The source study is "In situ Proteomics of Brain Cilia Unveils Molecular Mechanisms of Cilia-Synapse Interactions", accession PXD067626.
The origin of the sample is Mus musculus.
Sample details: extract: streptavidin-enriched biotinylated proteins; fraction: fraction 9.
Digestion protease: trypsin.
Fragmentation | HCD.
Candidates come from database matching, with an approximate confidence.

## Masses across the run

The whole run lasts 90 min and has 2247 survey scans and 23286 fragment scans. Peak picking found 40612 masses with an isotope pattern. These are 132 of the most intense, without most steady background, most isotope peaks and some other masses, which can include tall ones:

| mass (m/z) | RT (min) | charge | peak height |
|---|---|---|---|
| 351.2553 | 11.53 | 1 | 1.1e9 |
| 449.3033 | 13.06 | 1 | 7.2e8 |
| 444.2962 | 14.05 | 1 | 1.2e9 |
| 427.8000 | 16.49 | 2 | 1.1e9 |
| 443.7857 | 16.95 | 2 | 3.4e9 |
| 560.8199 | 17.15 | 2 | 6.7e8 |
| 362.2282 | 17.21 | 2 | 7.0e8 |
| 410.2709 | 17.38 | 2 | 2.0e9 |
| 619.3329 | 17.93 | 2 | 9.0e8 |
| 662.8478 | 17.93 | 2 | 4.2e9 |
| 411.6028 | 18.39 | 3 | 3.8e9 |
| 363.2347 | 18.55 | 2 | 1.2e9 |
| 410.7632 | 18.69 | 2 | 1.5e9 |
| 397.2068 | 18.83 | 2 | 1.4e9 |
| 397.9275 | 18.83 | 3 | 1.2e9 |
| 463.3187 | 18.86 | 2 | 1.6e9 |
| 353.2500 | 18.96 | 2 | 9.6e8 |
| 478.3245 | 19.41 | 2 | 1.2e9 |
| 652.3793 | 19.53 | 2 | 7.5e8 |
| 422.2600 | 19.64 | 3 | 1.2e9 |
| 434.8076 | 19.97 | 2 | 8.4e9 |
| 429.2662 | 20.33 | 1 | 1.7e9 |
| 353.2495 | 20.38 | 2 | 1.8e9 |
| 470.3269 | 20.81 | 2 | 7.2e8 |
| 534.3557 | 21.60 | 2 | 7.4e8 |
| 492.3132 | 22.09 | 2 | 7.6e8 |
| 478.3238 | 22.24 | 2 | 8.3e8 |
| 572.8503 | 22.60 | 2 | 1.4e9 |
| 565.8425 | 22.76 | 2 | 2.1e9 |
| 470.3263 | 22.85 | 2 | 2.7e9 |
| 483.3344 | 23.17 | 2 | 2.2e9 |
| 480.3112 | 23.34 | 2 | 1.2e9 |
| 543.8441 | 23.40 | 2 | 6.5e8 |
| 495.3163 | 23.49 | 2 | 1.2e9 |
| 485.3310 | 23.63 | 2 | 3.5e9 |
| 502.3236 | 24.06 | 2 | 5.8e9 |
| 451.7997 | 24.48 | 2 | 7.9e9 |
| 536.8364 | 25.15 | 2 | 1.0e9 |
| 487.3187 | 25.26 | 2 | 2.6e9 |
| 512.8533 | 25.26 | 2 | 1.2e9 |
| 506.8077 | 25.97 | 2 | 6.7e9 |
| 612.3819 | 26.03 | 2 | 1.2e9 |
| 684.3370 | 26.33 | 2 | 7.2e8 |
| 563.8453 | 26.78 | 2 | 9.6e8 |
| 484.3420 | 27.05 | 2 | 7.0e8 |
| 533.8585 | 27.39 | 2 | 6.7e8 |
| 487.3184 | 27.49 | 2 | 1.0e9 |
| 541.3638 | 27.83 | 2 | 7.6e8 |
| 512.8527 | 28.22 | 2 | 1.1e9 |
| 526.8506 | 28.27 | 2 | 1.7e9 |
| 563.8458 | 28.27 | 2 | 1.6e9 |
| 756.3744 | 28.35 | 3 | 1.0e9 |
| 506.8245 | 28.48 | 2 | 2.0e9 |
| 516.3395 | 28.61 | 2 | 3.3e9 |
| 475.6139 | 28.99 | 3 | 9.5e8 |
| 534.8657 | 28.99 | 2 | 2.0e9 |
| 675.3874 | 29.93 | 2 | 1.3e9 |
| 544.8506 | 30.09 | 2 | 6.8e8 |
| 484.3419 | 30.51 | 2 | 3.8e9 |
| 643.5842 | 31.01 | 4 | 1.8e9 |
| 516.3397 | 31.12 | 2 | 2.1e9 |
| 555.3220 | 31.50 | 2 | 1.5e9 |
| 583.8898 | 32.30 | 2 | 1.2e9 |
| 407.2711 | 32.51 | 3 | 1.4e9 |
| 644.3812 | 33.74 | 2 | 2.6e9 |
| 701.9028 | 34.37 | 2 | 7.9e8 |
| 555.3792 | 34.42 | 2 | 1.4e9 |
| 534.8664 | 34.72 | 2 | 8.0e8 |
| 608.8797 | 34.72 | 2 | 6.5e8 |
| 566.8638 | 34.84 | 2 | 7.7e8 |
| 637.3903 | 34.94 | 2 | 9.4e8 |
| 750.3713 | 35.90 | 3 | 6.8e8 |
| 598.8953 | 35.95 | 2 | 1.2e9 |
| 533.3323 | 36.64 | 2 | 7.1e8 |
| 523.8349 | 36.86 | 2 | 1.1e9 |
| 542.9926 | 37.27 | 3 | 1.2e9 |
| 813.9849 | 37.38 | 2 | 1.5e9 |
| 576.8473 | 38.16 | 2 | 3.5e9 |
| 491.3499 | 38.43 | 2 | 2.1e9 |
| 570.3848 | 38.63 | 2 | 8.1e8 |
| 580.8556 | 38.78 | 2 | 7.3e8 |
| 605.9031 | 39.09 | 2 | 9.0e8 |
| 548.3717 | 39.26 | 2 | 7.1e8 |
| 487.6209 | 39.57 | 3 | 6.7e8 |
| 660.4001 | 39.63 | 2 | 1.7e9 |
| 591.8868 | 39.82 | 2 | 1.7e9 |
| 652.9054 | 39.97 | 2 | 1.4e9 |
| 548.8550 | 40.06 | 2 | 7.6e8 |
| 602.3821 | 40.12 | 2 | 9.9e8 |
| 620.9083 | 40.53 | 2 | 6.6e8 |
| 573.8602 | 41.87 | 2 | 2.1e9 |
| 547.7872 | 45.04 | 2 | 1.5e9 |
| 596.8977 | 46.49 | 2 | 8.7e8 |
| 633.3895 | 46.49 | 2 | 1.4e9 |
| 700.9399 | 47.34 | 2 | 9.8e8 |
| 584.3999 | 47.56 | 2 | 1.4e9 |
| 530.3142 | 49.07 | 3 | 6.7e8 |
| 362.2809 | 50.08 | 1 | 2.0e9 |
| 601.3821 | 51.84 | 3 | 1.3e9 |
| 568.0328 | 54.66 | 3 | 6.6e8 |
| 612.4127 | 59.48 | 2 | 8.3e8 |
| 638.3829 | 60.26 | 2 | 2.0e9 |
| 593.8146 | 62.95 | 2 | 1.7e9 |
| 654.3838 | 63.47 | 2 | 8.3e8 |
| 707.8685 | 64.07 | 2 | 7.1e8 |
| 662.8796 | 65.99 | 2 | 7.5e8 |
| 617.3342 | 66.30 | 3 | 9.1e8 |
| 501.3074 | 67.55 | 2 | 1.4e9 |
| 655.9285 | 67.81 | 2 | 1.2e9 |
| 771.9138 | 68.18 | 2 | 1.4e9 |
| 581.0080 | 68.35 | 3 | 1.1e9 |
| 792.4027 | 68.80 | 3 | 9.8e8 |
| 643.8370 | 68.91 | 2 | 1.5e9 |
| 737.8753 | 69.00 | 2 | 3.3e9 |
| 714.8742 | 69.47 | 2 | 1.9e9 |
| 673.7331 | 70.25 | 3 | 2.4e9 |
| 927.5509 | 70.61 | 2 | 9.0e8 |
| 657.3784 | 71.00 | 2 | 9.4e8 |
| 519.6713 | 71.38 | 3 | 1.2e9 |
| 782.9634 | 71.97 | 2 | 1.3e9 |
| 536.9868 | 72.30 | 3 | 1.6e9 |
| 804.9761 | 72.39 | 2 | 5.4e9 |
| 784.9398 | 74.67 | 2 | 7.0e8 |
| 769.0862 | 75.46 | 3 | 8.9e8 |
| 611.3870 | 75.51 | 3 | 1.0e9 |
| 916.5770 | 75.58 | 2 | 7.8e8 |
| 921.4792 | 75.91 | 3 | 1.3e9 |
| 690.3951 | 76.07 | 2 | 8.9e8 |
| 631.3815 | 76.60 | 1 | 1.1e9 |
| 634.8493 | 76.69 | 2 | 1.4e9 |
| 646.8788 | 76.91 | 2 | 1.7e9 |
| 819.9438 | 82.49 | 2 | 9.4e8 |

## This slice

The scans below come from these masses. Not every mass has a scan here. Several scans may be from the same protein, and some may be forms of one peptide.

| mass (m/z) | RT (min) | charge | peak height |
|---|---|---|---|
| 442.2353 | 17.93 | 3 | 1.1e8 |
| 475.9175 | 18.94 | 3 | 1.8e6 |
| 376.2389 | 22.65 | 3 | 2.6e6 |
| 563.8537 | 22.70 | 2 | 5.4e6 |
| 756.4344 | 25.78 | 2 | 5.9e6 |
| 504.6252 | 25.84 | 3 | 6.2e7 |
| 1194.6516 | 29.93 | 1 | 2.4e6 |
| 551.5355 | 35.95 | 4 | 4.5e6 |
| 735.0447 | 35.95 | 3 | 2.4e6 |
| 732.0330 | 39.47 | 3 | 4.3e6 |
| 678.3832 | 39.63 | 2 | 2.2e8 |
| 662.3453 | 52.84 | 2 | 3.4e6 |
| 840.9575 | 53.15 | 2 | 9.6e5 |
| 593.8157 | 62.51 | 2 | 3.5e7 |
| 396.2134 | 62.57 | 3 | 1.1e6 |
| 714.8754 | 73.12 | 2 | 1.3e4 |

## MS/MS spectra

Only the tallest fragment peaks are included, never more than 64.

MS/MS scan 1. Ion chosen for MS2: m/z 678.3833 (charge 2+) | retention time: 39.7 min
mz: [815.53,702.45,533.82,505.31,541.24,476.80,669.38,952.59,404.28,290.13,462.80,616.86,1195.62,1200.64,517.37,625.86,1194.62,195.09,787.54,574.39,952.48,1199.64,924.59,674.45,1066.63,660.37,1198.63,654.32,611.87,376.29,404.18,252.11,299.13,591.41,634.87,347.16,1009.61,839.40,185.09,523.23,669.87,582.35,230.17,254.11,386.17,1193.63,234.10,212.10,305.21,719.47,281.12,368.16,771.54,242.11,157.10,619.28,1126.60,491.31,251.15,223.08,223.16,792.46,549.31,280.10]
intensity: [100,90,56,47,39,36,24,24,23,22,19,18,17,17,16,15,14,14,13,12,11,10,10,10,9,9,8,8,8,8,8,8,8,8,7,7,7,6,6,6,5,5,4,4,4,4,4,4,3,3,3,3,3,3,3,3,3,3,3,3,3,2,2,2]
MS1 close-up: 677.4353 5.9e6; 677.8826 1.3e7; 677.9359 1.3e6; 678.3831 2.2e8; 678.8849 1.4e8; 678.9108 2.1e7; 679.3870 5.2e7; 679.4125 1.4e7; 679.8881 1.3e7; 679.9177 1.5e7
Peptide call: [TMTpro]-VLGQLHGGPSS (99%)
Assignments: b5 (815.53), b4 (702.45), b8++ (533.82), b7++ (505.31), y6 (541.24), b6++ (476.80), p-H2O++ (669.38), b6 (952.59), b1 (404.28), y3 (290.13), b10-H2O++ (616.86), b2 (517.37), b10++ (625.86), int. HG (195.09), a5 (787.54), b3 (574.39), y10 (952.48), a6 (924.59), a4 (674.45), b8 (1066.63), y7 (654.32), a1 (376.29), y5 (404.18), int. HGG (252.11), int. GGPS (299.13), y4 (347.16), b7 (1009.61), y9 (839.40), int. PS (185.09), y6-H2O (523.23), p-NH3++ (669.87), b9++ (582.35), y5-H2O (386.17), int. GGP (212.10), whole tag (305.21), int. GPS (242.11), int. PS-CO (157.10), int. LH (251.15), int. LH-CO (223.16)

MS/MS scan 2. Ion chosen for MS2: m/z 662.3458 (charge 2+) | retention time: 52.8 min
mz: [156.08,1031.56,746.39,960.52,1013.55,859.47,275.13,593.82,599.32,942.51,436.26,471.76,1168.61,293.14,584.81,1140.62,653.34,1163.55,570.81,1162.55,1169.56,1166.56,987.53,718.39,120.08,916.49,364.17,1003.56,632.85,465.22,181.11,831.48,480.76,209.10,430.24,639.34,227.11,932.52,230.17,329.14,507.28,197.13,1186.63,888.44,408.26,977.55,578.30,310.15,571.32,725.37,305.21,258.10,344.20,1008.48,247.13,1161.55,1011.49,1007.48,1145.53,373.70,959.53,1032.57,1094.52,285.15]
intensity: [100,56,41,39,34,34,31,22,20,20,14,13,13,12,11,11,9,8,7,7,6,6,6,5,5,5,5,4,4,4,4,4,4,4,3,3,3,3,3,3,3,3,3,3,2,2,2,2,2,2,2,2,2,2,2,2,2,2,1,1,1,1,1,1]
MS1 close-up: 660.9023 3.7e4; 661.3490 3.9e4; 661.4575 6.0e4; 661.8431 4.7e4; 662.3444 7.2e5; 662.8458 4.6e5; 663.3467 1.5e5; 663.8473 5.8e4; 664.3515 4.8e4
Peptide call: [TMTpro]-MYFLTAHH (99%)
Assignments: y1 (156.08), b6 (1031.56), b3 (746.39), b5 (960.52), b6-H2O (1013.55), b4 (859.47), y2-H2O (275.13), b2 (599.32), b5-H2O (942.51), b1 (436.26), b7 (1168.61), y2 (293.14), b7++ (584.81), a7 (1140.62), p-H2O++ (653.34), a3 (718.39), imm F (120.08), y3 (364.17), a6 (1003.56), y4 (465.22), int. AH-CO (181.11), a4 (831.48), int. AH (209.10), a5 (932.52), y7 (888.44), a1 (408.26), y5 (578.30), int. TAH (310.15), a2 (571.32), y6 (725.37), whole tag (305.21)

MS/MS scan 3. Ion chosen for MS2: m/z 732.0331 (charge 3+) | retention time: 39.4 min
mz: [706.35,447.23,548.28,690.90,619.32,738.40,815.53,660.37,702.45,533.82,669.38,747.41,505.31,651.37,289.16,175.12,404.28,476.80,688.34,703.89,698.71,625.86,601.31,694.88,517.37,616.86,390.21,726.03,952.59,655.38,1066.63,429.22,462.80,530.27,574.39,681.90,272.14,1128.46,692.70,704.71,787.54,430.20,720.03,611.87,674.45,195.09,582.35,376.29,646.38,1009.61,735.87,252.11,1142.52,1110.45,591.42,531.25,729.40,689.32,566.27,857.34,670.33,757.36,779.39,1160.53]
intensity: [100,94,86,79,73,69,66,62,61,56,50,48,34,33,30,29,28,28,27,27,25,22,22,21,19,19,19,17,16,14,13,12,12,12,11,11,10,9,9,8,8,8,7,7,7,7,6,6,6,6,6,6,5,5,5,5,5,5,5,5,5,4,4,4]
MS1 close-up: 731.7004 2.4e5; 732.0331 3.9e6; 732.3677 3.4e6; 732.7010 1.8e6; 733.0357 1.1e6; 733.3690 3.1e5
Compared with scan 1, this peptide measures about 838.33 Da heavier. Shared peaks include scan 1's b6, b6++, b7, b7++, b8, b8++, b9++ and b10++. Shifted by that mass: scan 1's y3 to 1128.46 (y11 here).
Peptide call: [TMTpro]-VLGQLHGGPSSC[Trioxidation]SATGTNR (90%)
Assignments: y7 (706.35), y4 (447.23), y5 (548.28), y6 (619.32), b5 (815.53), b11-H2O++ (660.37), b4 (702.45), b8++ (533.82), b11++ (669.38), b7++ (505.31), y2 (289.16), y1 (175.12), b1 (404.28), b6++ (476.80), y7-H2O (688.34), b10++ (625.86), y6-H2O (601.31), b2 (517.37), b10-H2O++ (616.86), y3 (390.21), p-H2O+++ (726.03), b6 (952.59), b8 (1066.63), y4-H2O (429.22), y5-H2O (530.27), b3 (574.39), y2-NH3 (272.14), y11 (1128.46), a5 (787.54), y4-NH3 (430.20), a4 (674.45), int. HG (195.09), b9++ (582.35), a1 (376.29), b7 (1009.61), b12-H2O++ (735.87), int. HGG (252.11), y11-H2O (1110.45), y5-NH3 (531.25), y7-NH3 (689.32), y8 (857.34), b13-H2O++ (779.39)

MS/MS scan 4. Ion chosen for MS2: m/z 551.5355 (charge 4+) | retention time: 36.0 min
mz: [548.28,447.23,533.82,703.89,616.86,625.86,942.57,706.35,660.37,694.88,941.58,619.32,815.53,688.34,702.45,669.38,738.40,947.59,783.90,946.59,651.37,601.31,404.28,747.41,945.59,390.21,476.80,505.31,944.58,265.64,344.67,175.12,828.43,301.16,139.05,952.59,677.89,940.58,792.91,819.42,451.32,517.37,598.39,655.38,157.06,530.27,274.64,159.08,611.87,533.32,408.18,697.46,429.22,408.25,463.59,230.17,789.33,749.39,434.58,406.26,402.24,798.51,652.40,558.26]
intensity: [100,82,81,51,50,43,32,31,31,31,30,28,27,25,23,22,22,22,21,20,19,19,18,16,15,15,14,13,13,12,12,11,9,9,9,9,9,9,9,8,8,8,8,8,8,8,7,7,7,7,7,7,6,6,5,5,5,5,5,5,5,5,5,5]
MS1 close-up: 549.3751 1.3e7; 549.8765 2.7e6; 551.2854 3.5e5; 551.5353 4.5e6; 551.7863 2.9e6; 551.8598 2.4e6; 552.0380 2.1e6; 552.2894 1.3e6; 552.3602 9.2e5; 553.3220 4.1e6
Compared with scan 3, the neutral mass is about 9.04 Da heavier. The peaks in common include that scan's b10++, b11++, y1, y3, y4, y5, y6 and y7.
Peptide call: [TMTpro]-VLGQLHGGPSSC[Carbamidomethyl]SATGTNR (99%)
Assignments: y5 (548.28), y4 (447.23), b8++ (533.82), b10-H2O++ (616.86), b10++ (625.86), y7 (706.35), b11-H2O++ (660.37), y6 (619.32), b5 (815.53), y7-H2O (688.34), b4 (702.45), b11++ (669.38), b13-H2O++ (783.90), y6-H2O (601.31), b1 (404.28), y3 (390.21), b6++ (476.80), b7++ (505.31), y5-H2O++ (265.64), y7-H2O++ (344.67), y1 (175.12), b14++ (828.43), y6-H2O++ (301.16), b6 (952.59), b13++ (792.91), b14-H2O++ (819.42), b2 (517.37), y5-H2O (530.27), y5++ (274.64), int. SA (159.08), y4-H2O (429.22), b12++ (749.39), b5-NH3 (798.51)

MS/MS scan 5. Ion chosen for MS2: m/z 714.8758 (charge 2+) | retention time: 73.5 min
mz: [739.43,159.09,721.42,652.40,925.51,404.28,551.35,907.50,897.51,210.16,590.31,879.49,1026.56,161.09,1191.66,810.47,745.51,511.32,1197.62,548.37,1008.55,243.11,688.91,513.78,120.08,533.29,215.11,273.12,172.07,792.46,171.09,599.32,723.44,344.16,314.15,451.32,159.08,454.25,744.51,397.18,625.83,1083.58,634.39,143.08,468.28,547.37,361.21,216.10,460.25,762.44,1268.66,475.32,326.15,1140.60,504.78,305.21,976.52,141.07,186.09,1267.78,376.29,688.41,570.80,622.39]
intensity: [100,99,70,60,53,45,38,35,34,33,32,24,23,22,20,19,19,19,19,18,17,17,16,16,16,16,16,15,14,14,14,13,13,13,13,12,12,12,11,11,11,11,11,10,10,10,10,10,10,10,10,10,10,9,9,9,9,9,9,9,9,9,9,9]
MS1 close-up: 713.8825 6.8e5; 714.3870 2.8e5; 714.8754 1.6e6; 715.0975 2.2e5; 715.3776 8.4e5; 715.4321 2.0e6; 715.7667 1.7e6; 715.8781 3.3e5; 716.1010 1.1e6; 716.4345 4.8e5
Peptide call: [TMTpro]-VFTSWTGGGAAA (99%)
Assignments: b4 (739.43), imm W (159.09), b4-H2O (721.42), b3 (652.40), b5 (925.51), b1 (404.28), b2 (551.35), b5-H2O (907.50), b6 (1026.56), y2 (161.09), b9 (1197.62), b6-H2O (1008.55), int. GGGA (243.11), imm F (120.08), int. TGGG (273.12), int. GGG (172.07), int. TG (159.08), b7 (1083.58), b3-H2O (634.39), y2-H2O (143.08), int. TGG (216.10), b10 (1268.66), b8 (1140.60), whole tag (305.21), int. TG-H2O (141.07), int. GGA (186.09), a1 (376.29)

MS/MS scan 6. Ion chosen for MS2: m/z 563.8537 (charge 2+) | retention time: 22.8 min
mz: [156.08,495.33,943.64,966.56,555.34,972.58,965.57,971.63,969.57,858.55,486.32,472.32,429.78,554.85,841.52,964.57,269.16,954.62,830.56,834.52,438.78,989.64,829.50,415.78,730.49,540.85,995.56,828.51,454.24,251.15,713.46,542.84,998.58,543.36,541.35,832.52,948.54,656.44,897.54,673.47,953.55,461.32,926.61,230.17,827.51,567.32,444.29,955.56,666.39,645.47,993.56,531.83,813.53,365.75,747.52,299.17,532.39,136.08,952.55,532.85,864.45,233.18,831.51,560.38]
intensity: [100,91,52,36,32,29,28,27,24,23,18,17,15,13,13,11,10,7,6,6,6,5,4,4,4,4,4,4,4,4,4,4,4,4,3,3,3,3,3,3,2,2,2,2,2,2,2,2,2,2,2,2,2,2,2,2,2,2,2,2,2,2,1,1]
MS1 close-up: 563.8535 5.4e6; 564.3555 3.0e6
Peptide call: [TMTpro]-RVLGQLH (99%)
Assignments: y1 (156.08), a6 (943.64), p-NH3++ (555.34), b6 (971.63), b5 (858.55), b6++ (486.32), b5++ (429.78), p-H2O++ (554.85), b5-NH3 (841.52), y2 (269.16), b6-NH3 (954.62), a5 (830.56), b4 (730.49), y4 (454.24), y2-H2O (251.15), b4-NH3 (713.46), b2-NH3 (543.36), b3-NH3 (656.44), b3 (673.47), b1 (461.32), y5 (567.32), y6 (666.39), a3 (645.47), b4++ (365.75), int. LGQ (299.17), a2 (532.39), b2 (560.38)

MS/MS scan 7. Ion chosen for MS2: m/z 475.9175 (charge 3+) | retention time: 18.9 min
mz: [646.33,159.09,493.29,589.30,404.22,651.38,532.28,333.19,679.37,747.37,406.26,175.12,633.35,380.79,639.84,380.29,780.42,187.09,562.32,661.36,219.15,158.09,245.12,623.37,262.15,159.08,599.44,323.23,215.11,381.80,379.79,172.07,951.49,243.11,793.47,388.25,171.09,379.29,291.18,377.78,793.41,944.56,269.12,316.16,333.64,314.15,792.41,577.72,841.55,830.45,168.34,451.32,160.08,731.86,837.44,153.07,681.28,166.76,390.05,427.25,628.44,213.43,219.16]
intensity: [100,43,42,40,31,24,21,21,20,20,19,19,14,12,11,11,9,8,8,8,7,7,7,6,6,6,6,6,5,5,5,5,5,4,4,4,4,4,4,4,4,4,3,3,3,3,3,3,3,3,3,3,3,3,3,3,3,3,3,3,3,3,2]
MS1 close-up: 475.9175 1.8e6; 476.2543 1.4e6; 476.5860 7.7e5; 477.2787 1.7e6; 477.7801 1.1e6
Peptide call: [TMTpro]-TSWTGGGAAASR (99%)
Assignments: y8 (646.33), imm W (159.09), b2 (493.29), y7 (589.30), y4 (404.22), a3 (651.38), y6 (532.28), y3 (333.19), b3 (679.37), y9 (747.37), b1 (406.26), y1 (175.12), b4 (780.42), b3-H2O (661.36), y1-NH3 (158.09), y2-NH3 (245.12), y2 (262.15), int. TG (159.08), int. GGG (172.07), b7 (951.49), int. GGGA (243.11), y3-NH3 (316.16), b5 (837.44)

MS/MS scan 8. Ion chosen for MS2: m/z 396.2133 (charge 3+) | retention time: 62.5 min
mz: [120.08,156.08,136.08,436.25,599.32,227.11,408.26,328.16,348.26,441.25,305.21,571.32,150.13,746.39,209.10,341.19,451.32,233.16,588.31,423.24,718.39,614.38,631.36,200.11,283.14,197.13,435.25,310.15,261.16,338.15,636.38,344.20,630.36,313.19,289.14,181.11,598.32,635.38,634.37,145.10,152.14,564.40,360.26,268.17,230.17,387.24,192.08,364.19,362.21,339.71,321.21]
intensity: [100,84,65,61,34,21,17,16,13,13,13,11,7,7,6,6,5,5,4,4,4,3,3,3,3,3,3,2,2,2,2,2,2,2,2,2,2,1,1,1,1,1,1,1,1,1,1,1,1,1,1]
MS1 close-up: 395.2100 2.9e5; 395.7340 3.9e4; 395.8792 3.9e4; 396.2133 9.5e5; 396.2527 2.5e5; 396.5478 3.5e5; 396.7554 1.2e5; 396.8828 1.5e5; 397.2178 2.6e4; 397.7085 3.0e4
Relative to scan 2, this peptide measures about 137.06 Da lighter. Shared peaks include that scan's b1, b2, b3 and y1. Moved by the same mass: scan 2's y3 to 227.11 (y2 here), y4 to 328.16 (y3 here), y5 to 441.25 (y4 here), y6 to 588.31 (y5 here).
Peptide call: [TMTpro]-MYFLTAH (99%)
Assignments: imm F (120.08), y1 (156.08), imm Y (136.08), b1 (436.25), b2 (599.32), y2 (227.11), a1 (408.26), y3 (328.16), y4 (441.25), whole tag (305.21), a2 (571.32), b3 (746.39), y2-H2O (209.10), int. FL-CO (233.16), y5 (588.31), y4-H2O (423.24), a3 (718.39), y3-H2O (310.15), int. FL (261.16), int. FLT-H2O (344.20), int. FLT (362.21)

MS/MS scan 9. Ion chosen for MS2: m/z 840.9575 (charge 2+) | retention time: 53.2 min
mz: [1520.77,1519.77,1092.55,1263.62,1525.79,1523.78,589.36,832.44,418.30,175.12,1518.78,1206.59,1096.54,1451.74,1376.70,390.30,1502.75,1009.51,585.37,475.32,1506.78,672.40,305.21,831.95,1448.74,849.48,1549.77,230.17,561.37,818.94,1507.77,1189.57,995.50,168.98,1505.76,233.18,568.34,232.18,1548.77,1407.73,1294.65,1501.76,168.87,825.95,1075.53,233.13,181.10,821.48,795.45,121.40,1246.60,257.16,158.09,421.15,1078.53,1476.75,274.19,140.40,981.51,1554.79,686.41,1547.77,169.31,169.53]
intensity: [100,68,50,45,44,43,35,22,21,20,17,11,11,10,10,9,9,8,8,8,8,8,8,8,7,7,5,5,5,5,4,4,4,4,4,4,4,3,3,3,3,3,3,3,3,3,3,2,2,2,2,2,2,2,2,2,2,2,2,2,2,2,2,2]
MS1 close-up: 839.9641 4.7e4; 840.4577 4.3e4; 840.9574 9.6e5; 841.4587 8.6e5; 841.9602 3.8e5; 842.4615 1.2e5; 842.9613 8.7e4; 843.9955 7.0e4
Peptide call: [TMTpro]-LGNPYC[Carbamidomethyl]SPTLVR (99%)
Assignments: y9 (1092.55), y11 (1263.62), b3 (589.36), y7 (832.44), b1 (418.30), y1 (175.12), y10 (1206.59), b7 (1096.54), a1 (390.30), b6 (1009.51), y5 (585.37), b2 (475.32), b11 (1506.78), y6 (672.40), whole tag (305.21), p-H2O++ (831.95), b5 (849.48), a3 (561.37), y10-NH3 (1189.57), y8 (995.50), y5-NH3 (568.34), b10 (1407.73), b9 (1294.65), y9-NH3 (1075.53), a5 (821.48), y11-NH3 (1246.60), y2-NH3 (257.16), y1-NH3 (158.09), int. PYC[Carbamidomethyl] (421.15), b7-H2O (1078.53), y2 (274.19), a6 (981.51), b4 (686.41)

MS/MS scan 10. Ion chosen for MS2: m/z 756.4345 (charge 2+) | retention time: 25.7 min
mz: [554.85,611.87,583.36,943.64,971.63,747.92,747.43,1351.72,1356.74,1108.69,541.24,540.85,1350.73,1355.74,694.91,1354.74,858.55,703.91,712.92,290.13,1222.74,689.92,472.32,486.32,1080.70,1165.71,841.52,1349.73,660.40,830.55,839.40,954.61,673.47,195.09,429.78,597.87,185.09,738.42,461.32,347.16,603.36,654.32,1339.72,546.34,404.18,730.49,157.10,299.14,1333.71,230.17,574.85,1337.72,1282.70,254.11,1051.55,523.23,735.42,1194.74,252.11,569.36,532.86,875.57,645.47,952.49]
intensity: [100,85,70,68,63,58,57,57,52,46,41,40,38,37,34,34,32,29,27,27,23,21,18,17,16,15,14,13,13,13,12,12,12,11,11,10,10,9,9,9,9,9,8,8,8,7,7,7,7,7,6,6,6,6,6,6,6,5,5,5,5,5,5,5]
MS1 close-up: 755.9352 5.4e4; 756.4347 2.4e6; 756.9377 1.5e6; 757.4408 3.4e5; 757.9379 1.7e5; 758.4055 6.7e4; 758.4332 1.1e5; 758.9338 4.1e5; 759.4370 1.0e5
Relative to scan 1, this peptide measures about 156.10 Da heavier. Recurring here: that scan's y3, y4, y5, y6, y7, y9 and y10. Moved by the same mass: scan 1's b2 to 673.47 (b3 here), b3 to 730.49 (b4 here), b4 to 858.55 (b5 here), b5 to 971.63 (b6 here), b6 to 1108.69 (b7 here).
Peptide call: [TMTpro]-RVLGQLHGGPSS (99%)
Assignments: b7++ (554.85), b9++ (611.87), b8++ (583.36), a6 (943.64), b6 (971.63), p-NH3++ (747.92), p-H2O++ (747.43), b7 (1108.69), y6 (541.24), b11-H2O++ (694.91), b5 (858.55), b11++ (703.91), y3 (290.13), b9 (1222.74), b6++ (486.32), a7 (1080.70), b8 (1165.71), b5-NH3 (841.52), b10++ (660.40), a5 (830.55), y9 (839.40), b6-NH3 (954.61), b3 (673.47), int. HG (195.09), int. PS (185.09), b1 (461.32), y4 (347.16), b9-NH3++ (603.36), y7 (654.32), b7-NH3++ (546.34), y5 (404.18), b4 (730.49), int. PS-CO (157.10), int. GGPS (299.14), b8-NH3++ (574.85), y11 (1051.55), y6-H2O (523.23), a9 (1194.74), int. HGG (252.11), a3 (645.47), y10 (952.49)

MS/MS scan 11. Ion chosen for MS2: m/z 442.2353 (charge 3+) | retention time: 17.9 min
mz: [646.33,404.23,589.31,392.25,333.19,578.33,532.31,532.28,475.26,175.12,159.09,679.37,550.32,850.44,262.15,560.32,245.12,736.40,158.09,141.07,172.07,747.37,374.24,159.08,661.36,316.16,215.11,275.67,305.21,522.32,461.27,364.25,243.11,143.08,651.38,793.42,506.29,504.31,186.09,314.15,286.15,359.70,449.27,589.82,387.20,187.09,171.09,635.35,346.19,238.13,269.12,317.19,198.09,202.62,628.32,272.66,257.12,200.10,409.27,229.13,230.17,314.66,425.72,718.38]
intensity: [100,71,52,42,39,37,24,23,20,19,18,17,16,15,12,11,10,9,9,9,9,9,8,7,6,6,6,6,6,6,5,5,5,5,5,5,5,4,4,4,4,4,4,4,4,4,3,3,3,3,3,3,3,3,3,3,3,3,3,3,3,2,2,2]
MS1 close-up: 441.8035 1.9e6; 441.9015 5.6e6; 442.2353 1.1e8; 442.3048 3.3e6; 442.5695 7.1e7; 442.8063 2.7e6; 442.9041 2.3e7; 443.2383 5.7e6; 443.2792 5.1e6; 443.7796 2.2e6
Relative to scan 7, this peptide measures about 101.05 Da lighter. Recurring here: scan 7's y1, y2, y3, y4, y6, y7, y8 and y9. Moved by the same mass: scan 7's b2 to 392.25 (b1 here), b3 to 578.33 (b2 here), b4 to 679.37 (b3 here), b5 to 736.40 (b4 here), b7 to 850.44 (b6 here).
Peptide call: [TMTpro]-SWTGGGAAASR (99%)
Assignments: y8 (646.33), y4 (404.23), y7 (589.31), b1 (392.25), y3 (333.19), b2 (578.33), y6 (532.28), y5 (475.26), y1 (175.12), imm W (159.09), b3 (679.37), b6 (850.44), y2 (262.15), b2-H2O (560.32), y2-NH3 (245.12), b4 (736.40), y1-NH3 (158.09), int. TG-H2O (141.07), int. GGG (172.07), y9 (747.37), int. TG (159.08), b3-H2O (661.36), y3-NH3 (316.16), whole tag (305.21), a1 (364.25), int. GGGA (243.11), int. AA (143.08), a3 (651.38), b5 (793.42), int. GGA (186.09), y7-H2O++ (286.15), y4-NH3 (387.20), y5++ (238.13), y4++ (202.62), y8-H2O (628.32), int. GGAA (257.12), int. GAA (200.10), y5-H2O++ (229.13), y8-H2O++ (314.66), b4-H2O (718.38)

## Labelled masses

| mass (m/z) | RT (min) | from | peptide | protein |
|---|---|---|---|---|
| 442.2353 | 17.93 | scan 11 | [TMTpro]-SWTGGGAAASR | Protease 1 (P15636) of Achromobacter lyticus, a contaminant |
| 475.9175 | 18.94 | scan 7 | [TMTpro]-TSWTGGGAAASR | Protease 1 (P15636) of Achromobacter lyticus, a contaminant |
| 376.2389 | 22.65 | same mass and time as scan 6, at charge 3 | [TMTpro]-RVLGQLH | Protease 1 (P15636) of Achromobacter lyticus, a contaminant |
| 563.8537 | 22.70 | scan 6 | [TMTpro]-RVLGQLH | Protease 1 (P15636) of Achromobacter lyticus, a contaminant |
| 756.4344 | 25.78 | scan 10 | [TMTpro]-RVLGQLHGGPSS | Protease 1 (P15636) of Achromobacter lyticus, a contaminant |
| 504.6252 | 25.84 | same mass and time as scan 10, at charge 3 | [TMTpro]-RVLGQLHGGPSS | Protease 1 (P15636) of Achromobacter lyticus, a contaminant |
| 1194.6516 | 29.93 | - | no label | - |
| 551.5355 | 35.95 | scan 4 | [TMTpro]-VLGQLHGGPSSC[Carbamidomethyl]SATGTNR | Protease 1 (P15636) of Achromobacter lyticus, a contaminant |
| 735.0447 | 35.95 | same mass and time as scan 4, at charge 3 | [TMTpro]-VLGQLHGGPSSC[Carbamidomethyl]SATGTNR | Protease 1 (P15636) of Achromobacter lyticus, a contaminant |
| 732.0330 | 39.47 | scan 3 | [TMTpro]-VLGQLHGGPSSC[Trioxidation]SATGTNR | Protease 1 (P15636) of Achromobacter lyticus, a contaminant |
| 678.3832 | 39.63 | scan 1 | [TMTpro]-VLGQLHGGPSS | Protease 1 (P15636) of Achromobacter lyticus, a contaminant |
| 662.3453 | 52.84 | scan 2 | [TMTpro]-MYFLTAHH | Protease 1 (P15636) of Achromobacter lyticus, a contaminant |
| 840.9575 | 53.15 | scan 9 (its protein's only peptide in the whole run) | [TMTpro]-LGNPYC[Carbamidomethyl]SPTLVR | Sh2d5 (rests on one peptide) |
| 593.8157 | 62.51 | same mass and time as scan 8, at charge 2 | [TMTpro]-MYFLTAH | Protease 1 (P15636) of Achromobacter lyticus, a contaminant |
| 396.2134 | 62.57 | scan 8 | [TMTpro]-MYFLTAH | Protease 1 (P15636) of Achromobacter lyticus, a contaminant |
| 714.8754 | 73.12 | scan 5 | [TMTpro]-VFTSWTGGGAAA | Protease 1 (P15636) of Achromobacter lyticus, a contaminant |

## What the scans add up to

- Scans 1, 2, 3, 4, 5, 6, 7, 8, 10 and 11: 9 peptides of Protease 1 (P15636, Achromobacter lyticus), a common contaminant. These scans cover residues 255-262, 409-428 and 435-448 of its 653 residues.